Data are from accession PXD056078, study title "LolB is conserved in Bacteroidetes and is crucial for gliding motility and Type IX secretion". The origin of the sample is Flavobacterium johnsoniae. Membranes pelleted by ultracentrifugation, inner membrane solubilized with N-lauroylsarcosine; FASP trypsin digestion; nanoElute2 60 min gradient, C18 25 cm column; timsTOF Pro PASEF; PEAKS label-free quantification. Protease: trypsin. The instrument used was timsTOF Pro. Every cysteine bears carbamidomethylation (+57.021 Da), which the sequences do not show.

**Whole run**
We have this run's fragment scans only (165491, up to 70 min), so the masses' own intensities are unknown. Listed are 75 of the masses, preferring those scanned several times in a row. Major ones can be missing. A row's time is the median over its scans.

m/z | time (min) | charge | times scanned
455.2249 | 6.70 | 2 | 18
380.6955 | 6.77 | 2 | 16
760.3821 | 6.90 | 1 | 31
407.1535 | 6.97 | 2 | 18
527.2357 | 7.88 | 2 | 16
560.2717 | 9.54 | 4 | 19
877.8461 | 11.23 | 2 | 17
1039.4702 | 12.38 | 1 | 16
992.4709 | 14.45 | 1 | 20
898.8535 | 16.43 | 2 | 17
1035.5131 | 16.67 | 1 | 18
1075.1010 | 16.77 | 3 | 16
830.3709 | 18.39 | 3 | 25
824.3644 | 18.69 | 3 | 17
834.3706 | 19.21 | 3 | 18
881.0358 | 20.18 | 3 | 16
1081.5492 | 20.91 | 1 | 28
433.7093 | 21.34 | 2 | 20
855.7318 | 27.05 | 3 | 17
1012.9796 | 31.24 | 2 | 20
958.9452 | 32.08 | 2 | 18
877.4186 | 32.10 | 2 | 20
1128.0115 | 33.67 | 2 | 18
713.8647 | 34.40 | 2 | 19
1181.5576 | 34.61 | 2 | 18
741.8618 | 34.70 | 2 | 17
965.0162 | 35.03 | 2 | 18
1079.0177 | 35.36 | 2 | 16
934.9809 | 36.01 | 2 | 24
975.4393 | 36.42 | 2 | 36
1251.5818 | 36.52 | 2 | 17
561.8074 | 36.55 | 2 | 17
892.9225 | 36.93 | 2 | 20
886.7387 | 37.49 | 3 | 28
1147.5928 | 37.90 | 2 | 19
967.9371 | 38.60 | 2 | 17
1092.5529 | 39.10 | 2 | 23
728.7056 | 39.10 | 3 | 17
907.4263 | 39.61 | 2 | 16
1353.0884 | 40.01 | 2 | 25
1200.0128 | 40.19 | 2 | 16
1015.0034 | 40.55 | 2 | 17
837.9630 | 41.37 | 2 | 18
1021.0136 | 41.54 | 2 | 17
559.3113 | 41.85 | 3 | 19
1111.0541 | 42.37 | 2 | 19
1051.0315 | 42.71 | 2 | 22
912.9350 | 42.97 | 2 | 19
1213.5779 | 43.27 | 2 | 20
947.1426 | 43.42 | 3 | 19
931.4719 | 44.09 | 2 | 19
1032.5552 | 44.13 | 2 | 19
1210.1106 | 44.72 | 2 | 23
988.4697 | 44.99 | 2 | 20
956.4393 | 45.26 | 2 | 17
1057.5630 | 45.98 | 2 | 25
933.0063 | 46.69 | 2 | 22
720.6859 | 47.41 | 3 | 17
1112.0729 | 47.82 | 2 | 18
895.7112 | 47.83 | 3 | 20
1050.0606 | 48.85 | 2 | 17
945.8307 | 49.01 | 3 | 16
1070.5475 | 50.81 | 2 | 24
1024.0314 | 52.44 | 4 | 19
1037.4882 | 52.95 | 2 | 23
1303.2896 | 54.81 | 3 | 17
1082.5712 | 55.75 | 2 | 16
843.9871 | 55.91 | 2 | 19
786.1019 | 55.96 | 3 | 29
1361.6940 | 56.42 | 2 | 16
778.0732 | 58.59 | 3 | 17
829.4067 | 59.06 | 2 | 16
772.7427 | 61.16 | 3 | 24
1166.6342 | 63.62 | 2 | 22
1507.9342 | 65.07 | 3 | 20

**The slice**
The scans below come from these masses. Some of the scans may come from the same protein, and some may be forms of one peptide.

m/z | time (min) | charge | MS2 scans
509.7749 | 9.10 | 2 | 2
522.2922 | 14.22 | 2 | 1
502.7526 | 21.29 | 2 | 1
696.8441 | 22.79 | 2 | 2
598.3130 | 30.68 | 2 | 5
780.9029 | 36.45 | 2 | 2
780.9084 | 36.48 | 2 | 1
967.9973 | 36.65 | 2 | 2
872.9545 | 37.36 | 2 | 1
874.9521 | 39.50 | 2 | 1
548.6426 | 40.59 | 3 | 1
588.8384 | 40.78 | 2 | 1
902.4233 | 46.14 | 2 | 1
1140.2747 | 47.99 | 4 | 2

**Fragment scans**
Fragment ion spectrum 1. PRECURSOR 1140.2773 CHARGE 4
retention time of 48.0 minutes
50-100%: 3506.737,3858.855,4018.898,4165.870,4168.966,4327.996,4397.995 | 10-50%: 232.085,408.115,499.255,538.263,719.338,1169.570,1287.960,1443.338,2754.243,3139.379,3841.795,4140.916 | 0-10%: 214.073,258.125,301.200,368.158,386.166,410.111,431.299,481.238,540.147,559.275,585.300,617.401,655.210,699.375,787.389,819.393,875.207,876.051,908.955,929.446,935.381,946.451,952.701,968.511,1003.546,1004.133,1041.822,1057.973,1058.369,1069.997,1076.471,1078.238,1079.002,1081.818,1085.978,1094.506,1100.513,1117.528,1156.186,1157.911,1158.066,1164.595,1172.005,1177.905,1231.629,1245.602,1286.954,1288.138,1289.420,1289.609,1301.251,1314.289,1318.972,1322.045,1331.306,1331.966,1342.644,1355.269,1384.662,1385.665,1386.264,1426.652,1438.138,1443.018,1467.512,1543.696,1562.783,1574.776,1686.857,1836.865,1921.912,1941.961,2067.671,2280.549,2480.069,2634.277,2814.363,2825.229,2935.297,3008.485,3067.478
Ranked matches: not identified

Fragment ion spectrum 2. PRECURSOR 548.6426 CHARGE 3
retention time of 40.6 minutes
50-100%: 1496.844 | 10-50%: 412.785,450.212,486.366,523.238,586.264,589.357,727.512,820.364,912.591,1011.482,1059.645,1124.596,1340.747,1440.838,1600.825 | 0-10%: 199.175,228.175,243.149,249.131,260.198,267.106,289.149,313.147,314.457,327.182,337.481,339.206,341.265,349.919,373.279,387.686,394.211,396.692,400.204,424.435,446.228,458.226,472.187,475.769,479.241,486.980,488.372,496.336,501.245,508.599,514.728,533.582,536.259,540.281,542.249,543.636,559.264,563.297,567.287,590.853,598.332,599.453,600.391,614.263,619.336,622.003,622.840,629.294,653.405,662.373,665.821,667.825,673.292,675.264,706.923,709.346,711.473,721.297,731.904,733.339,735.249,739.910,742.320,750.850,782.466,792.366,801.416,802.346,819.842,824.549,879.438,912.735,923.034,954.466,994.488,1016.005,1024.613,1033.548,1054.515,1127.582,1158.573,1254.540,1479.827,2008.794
Ranked matches:
#1 FGVYHESPQLILIK	high, 99%
Fragment annotation: 260.198 y2; 339.206 int(PQL); 373.279 y3; 412.785 y7 2+; 450.212 b8-H2O 2+; 486.366 y4; 514.728 b9-NH3 2+; 523.238 b9 2+; 589.357 y10 2+; 599.453 y5; 662.373 y11-NH3 2+; 727.512 y6; 733.339 b6; 739.910 y13-H2O 2+; 792.366 a7; 802.346 b7-H2O; 820.364 b7; 824.549 y7; 1158.573 b10; 1340.747 y11; 1479.827 b13-H2O; 1496.844 y13

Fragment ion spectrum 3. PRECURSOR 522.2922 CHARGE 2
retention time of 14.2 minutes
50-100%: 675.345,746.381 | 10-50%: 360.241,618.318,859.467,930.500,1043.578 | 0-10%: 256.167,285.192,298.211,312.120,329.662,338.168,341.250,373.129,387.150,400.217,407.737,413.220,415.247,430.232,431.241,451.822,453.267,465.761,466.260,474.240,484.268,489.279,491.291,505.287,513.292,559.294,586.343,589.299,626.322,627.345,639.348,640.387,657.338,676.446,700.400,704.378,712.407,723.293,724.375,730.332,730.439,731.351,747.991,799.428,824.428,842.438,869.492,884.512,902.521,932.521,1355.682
Ranked matches:
#1 IALAGEEGKR	high, 99%
Fragment annotation: 256.167 int(ALA); 298.211 b3; 329.662 y6-NH3 2+; 338.168 y6 2+; 360.241 y3; 387.150 int(AGEE); 430.232 y8 2+; 465.761 y9 2+; 489.279 y4; 513.292 parent-H2O 2+; 618.318 y5; 657.338 y6-H2O; 675.345 y6; 746.381 y7; 842.438 y8-NH3; 859.467 y8; 930.500 y9

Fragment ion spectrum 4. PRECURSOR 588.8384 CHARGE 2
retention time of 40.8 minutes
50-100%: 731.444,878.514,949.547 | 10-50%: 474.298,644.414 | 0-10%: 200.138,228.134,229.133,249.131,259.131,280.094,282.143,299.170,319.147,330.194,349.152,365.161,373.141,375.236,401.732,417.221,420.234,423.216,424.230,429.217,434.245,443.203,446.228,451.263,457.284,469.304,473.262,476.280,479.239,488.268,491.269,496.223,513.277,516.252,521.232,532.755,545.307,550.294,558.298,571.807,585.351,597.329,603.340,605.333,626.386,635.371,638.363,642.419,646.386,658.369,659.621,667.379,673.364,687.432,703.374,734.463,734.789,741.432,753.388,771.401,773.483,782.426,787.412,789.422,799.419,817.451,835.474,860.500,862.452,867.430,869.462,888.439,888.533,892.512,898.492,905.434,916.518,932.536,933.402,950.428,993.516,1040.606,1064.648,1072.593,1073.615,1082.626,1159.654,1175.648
Ranked matches:
#1 NIAFSGLVVTR	high, 99%
Fragment annotation: 200.138 a2; 228.134 b2; 282.143 b3-NH3; 299.170 b3; 375.236 y3; 429.217 b4-NH3; 457.284 y4-NH3; 474.298 y4; 516.252 b5-NH3; 626.386 y6-H2O; 644.414 y6; 703.374 b7; 731.444 y7; 860.500 y8-H2O; 878.514 y8; 932.536 y9-NH3; 949.547 y9

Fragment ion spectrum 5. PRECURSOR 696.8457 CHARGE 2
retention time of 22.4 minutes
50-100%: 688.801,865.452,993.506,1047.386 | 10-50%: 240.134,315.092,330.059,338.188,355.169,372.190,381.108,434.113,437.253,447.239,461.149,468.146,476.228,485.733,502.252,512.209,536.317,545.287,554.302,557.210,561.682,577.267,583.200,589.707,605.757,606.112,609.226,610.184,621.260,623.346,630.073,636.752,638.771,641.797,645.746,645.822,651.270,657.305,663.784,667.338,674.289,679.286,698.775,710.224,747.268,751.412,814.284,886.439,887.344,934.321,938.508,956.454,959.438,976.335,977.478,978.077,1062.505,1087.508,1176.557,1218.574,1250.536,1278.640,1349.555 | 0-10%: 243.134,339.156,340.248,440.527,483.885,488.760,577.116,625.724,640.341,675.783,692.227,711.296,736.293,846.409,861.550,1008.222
Ranked matches:
#1 NTTPNNQTIYAR	low, 45%
#2 anything else	low, 55%
Fragment annotation: 623.346 y5; 751.412 y6; 865.452 y7; 1218.574 b11; 1278.640 y11

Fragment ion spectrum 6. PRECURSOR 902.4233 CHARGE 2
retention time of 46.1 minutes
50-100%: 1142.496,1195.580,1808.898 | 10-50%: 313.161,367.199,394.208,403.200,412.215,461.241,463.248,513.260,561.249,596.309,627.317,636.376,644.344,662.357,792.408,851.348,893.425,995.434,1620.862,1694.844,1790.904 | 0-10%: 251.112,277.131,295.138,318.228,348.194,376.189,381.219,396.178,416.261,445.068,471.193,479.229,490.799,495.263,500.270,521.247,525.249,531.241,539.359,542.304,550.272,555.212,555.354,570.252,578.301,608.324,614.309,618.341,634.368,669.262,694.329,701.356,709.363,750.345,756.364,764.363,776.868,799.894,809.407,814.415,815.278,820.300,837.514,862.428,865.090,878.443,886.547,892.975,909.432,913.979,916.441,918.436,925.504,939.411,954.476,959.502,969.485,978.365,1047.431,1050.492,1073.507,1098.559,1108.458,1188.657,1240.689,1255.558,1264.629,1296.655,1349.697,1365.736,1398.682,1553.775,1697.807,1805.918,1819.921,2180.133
Ranked matches:
#1 SFLNSIFGSSENSEASK	fairly high, 90%
Fragment annotation: 348.194 b3; 521.247 y5; 644.344 b6-H2O; 662.357 b6; 776.868 y15-NH3 2+; 792.408 b7-NH3; 809.407 b7; 893.425 parent-H2O 2+; 995.434 y10; 1142.496 y11; 1255.558 y12

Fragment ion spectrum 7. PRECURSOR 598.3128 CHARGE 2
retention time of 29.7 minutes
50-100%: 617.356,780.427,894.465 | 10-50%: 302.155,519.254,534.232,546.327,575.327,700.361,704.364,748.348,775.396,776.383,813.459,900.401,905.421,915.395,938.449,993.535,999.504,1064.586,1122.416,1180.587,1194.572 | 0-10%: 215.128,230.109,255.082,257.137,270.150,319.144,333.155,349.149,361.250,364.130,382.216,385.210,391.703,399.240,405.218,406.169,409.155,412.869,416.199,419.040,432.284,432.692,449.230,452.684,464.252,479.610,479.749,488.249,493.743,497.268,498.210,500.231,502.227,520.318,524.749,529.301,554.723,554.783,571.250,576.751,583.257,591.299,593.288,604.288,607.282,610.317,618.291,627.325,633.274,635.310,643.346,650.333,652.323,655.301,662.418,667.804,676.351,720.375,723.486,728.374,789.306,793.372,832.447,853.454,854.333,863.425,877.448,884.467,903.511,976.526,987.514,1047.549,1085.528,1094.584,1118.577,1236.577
Ranked matches:
#1 MAVNYANALTK	high, 99%
Fragment annotation: 302.155 b3; 361.250 y3; 416.199 b4; 432.284 y4; 497.268 y9 2+; 529.301 y5-NH3; 546.327 y5; 617.356 y6; 633.274 b6-NH3; 780.427 y7; 877.448 y8-NH3; 894.465 y8; 976.526 y9-NH3; 993.535 y9; 1047.549 y10-NH3; 1064.586 y10

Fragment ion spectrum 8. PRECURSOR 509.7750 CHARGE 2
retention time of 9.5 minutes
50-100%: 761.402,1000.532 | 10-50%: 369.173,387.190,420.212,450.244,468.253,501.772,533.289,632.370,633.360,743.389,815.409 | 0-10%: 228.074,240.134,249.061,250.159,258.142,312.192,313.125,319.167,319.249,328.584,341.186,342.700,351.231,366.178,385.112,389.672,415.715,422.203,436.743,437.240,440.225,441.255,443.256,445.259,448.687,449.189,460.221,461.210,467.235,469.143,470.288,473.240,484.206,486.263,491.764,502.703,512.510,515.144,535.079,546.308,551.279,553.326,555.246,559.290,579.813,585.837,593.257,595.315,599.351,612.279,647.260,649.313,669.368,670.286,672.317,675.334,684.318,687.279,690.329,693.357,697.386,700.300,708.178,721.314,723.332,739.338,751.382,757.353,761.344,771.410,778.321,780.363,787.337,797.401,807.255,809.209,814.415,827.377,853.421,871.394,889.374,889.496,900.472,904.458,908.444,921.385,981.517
Ranked matches:
#1 EKEVITDGK	high, 99%
Fragment annotation: 240.134 b2-H2O; 258.142 b2; 319.167 y3; 369.173 b3-H2O; 387.190 b3; 420.212 y4; 436.743 y8-NH3 2+; 443.256 int(EVIT); 445.259 y8 2+; 468.253 b4-H2O; 486.263 b4; 533.289 y5; 599.351 b5; 632.370 y6; 743.389 y7-H2O; 761.402 y7; 797.401 b7-H2O; 815.409 b7; 889.496 y8

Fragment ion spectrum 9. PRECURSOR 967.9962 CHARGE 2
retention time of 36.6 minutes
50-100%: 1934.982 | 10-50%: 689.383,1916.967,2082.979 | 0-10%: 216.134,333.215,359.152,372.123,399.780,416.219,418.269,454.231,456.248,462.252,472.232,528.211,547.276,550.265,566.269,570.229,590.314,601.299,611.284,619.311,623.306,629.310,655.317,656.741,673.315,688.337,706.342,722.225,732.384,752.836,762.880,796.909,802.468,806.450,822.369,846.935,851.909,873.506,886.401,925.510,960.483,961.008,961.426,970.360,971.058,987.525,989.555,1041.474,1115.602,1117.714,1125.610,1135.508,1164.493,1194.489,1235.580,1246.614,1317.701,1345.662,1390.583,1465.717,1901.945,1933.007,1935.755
Ranked matches:
#1 LETGAFSNQNAIVQEVSK	high, 99%
Fragment annotation: 216.134 y2-H2O; 333.215 y3; 454.231 b5-H2O; 456.248 int(VQEV); 462.252 y4; 472.232 b5; 590.314 y5; 601.299 b6-H2O; 619.311 b6; 688.337 b7-H2O; 689.383 y6; 706.342 b7; 732.384 y13 2+; 802.468 y7; 846.935 y16 2+; 873.506 y8; 1115.602 y10; 1246.614 b12; 1345.662 b13; 1934.982 parent

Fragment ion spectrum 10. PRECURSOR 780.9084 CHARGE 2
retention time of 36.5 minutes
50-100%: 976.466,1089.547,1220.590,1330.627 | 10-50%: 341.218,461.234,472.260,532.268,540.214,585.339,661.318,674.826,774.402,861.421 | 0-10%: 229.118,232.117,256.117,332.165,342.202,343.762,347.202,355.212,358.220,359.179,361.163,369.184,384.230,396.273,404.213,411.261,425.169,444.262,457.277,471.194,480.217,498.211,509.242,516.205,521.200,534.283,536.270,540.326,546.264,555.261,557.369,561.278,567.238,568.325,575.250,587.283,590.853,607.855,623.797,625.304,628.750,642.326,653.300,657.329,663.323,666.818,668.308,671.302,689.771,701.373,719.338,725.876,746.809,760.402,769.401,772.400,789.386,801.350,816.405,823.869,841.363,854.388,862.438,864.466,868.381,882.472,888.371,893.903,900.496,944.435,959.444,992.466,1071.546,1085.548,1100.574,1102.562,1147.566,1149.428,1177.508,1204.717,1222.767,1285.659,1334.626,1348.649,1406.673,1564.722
Ranked matches:
#1 IVQMIDSLEAGGAEK	fairly high, 90%
Fragment annotation: 229.118 int(ID); 341.218 b3; 359.179 int(VQM); 404.213 y4; 444.262 a4; 461.234 y5; 472.260 b4; 480.217 y10-NH3 2+; 532.268 y6; 536.270 y11-H2O 2+; 568.325 b5-NH3; 585.339 b5; 661.318 y7; 674.826 y13 2+; 769.401 b7-H2O; 772.400 parent-NH3 2+; 774.402 y8; 861.421 y9; 882.472 b8-H2O; 900.496 b8; 959.444 y10-NH3; 976.466 y10; 1071.546 y11-H2O; 1089.547 y11; 1100.574 b10; 1220.590 y12; 1285.659 b13; 1330.627 y13-H2O; 1348.649 y13

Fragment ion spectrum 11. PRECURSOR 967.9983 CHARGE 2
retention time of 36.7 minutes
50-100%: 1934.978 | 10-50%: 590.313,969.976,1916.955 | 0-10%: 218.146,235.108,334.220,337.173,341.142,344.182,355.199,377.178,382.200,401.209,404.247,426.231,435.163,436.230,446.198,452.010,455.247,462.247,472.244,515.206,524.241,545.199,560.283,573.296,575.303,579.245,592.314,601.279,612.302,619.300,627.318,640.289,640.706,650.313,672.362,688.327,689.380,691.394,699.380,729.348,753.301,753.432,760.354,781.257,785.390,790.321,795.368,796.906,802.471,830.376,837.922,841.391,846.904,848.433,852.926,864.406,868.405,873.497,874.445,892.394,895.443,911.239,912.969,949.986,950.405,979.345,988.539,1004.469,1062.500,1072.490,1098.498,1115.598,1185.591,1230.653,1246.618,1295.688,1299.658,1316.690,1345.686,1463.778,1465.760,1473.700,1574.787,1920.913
The same precursor as scan 9 and at about the same time. Shared peaks include scan 9's b12, b13, y4, y5, y6, y7, y8 and y10.
Ranked matches:
#1 LETGAFSNQNAIVQEVSK	high, 99%
Fragment annotation: 344.182 b3; 401.209 b4; 462.247 y4; 472.244 b5; 573.296 y5-NH3; 590.313 y5; 619.300 b6; 672.362 y6-NH3; 688.327 b7-H2O; 689.380 y6; 802.471 y7; 837.922 y16-H2O 2+; 873.497 y8; 1062.500 b10; 1115.598 y10; 1246.618 b12; 1299.658 y12-NH3; 1316.690 y12; 1345.686 b13; 1463.778 y13; 1574.787 y15-NH3

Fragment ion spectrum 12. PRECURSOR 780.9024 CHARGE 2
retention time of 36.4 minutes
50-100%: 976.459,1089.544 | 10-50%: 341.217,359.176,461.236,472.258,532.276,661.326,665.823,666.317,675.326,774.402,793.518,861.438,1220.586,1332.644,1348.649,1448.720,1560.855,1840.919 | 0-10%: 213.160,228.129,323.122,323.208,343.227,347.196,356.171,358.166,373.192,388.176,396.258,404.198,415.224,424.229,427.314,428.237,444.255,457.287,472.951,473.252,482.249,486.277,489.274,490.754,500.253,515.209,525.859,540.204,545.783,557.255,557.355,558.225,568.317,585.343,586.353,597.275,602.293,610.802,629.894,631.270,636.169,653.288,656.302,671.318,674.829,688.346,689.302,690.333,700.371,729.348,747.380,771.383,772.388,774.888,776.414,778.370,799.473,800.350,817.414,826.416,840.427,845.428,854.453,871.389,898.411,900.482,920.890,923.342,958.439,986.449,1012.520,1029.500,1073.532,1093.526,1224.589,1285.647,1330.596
Same precursor as scan 10 and at about the same time. Recurring here: that scan's y7, y8, y9, y10, y11, y12, y13 and y13 2+.
Ranked matches:
#1 IVQMIDSLEAGGAEK	high, 99%
Fragment annotation: 213.160 b2; 323.208 b3-H2O; 341.217 b3; 347.196 y3; 359.176 int(VQM); 373.192 int(QMI); 461.236 y5; 472.258 b4; 532.276 y6; 568.317 b5-NH3; 585.343 b5; 602.293 y12-NH3 2+; 610.802 y12 2+; 661.326 y7; 665.823 y13-H2O 2+; 666.317 y13-NH3 2+; 674.829 y13 2+; 700.371 b6; 772.388 parent-NH3 2+; 774.402 y8; 861.438 y9; 900.482 b8; 958.439 y10-H2O; 976.459 y10; 1012.520 b9-NH3; 1089.544 y11; 1220.586 y12; 1285.647 b13; 1348.649 y13

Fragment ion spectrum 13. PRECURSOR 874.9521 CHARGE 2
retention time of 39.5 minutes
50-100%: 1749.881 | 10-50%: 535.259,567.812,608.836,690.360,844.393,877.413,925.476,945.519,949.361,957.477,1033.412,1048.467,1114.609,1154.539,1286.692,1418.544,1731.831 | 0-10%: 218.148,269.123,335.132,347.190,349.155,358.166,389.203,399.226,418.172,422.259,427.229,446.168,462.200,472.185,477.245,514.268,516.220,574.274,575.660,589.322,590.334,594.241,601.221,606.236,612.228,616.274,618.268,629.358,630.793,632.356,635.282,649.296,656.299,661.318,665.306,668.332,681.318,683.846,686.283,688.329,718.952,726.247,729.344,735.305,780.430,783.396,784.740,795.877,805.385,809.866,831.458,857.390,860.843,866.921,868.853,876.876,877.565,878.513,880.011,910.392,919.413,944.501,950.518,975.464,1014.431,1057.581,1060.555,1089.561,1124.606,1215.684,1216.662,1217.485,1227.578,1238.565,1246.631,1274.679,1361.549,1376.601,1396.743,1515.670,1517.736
Ranked matches:
#1 QGYNATGINQIIEEAK	fairly high, 90%
Fragment annotation: 218.148 y2; 347.190 y3; 349.155 b3; 446.168 b4-NH3; 516.220 b5-H2O; 589.322 y5; 635.282 b6; 805.385 b8; 919.413 b9; 944.501 y8; 1057.581 y9; 1114.609 y10; 1286.692 y12

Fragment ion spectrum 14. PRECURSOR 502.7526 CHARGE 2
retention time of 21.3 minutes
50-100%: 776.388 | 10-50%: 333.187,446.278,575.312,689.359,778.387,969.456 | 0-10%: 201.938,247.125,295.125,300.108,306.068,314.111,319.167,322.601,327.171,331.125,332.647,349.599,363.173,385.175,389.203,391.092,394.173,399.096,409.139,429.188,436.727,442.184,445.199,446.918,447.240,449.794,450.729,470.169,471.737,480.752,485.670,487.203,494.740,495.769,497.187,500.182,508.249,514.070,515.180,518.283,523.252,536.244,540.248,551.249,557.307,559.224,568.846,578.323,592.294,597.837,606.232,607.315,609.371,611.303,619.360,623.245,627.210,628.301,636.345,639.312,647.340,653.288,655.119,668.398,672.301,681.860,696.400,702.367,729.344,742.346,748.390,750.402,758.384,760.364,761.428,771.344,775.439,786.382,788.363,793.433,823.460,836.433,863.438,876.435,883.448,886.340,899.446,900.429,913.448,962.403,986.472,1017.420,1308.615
Ranked matches:
#1 DISNEIASR	fairly high, 95%
Fragment annotation: 331.125 int(SNE); 333.187 y3; 436.727 y8-NH3 2+; 446.278 y4; 557.307 y5-H2O; 575.312 y5; 689.359 y6; 758.384 y7-H2O; 776.388 y7

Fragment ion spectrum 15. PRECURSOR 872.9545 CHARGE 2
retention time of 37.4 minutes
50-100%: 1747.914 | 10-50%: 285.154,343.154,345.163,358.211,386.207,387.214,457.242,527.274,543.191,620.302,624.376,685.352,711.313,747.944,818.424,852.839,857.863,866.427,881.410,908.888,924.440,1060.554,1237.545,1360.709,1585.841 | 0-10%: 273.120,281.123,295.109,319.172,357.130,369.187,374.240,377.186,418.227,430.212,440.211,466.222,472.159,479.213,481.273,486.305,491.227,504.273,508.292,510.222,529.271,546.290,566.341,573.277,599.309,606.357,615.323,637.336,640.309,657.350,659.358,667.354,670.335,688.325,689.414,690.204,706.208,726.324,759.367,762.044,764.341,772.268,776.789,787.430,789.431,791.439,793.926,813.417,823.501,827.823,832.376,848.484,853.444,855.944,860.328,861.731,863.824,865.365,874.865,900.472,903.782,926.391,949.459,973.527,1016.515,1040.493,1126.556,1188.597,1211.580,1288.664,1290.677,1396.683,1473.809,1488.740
Ranked matches:
#1 ASNIADISVSQIQVGDK	high, 99%
Fragment annotation: 273.120 b3; 358.211 a4; 386.207 b4; 418.227 y4; 440.211 b5-NH3; 457.242 b5; 529.271 y5-NH3; 546.290 y5; 667.354 b7-H2O; 685.352 b7; 787.430 y7; 793.926 y15 2+; 853.444 b9-H2O; 973.527 y9; 1060.554 y10; 1288.664 y12

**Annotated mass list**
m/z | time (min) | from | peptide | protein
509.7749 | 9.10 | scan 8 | EKEVITDGK | Acetyl esterase/lipase (A0A1M5QG71)
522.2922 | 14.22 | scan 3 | IALAGEEGKR | Candidate alpha-glycosyltransferase Glycosyltransferase family 4 (A5FN98)
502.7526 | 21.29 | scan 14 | DISNEIASR | Bacillithiol system protein YtxJ (A0A1M5MF82)
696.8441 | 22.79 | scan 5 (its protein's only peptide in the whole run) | NTTPNNQTIYAR (only a guess) | Gliding motility-associated C-terminal domain-containing protein (A0A1M5JFP3), if the peptide is right (rests on one peptide)
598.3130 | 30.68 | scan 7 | MAVNYANALTK | Candidate alpha-glycosyltransferase Glycosyltransferase family 4 (A5FN98)
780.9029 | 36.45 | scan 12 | IVQMIDSLEAGGAEK | Candidate alpha-glycosyltransferase Glycosyltransferase family 4 (A5FN98)
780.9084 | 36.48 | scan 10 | IVQMIDSLEAGGAEK | Candidate alpha-glycosyltransferase Glycosyltransferase family 4 (A5FN98)
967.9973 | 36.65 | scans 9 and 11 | LETGAFSNQNAIVQEVSK | Transcription antitermination protein nusG (A5FN19)
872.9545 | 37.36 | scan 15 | ASNIADISVSQIQVGDK | Transcription antitermination protein nusG (A5FN19)
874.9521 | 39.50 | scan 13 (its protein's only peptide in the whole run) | QGYNATGINQIIEEAK | TetR family transcriptional regulator (A0A1J7BQK8) (rests on one peptide)
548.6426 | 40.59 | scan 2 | FGVYHESPQLILIK | Bacillithiol system protein YtxJ (A0A1M5MF82)
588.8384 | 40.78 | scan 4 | NIAFSGLVVTR | Candidate alpha-glycosyltransferase Glycosyltransferase family 4 (A5FN98)
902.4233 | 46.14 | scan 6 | SFLNSIFGSSENSEASK | Bacillithiol system protein YtxJ (A0A1M5MF82)
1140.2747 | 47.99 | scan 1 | unknown | -

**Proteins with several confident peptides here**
- Scans 2, 6 and 14: 3 peptides of Bacillithiol system protein YtxJ (SAMN05444388_104159, A0A1M5MF82). These scans cover residues 2-18 and 85-107 of its 129 residues.
- Scans 3, 4, 7, 10 and 12: 4 peptides of Candidate alpha-glycosyltransferase Glycosyltransferase family 4 (Fjoh_0292, A5FN98). These scans cover residues 3-39 and 172-181 of its 365 residues.
- Scans 9, 11 and 15: 2 peptides of Transcription antitermination protein nusG (Fjoh_0357, A5FN19). These scans cover residues 99-115 and 118-135 of its 154 residues.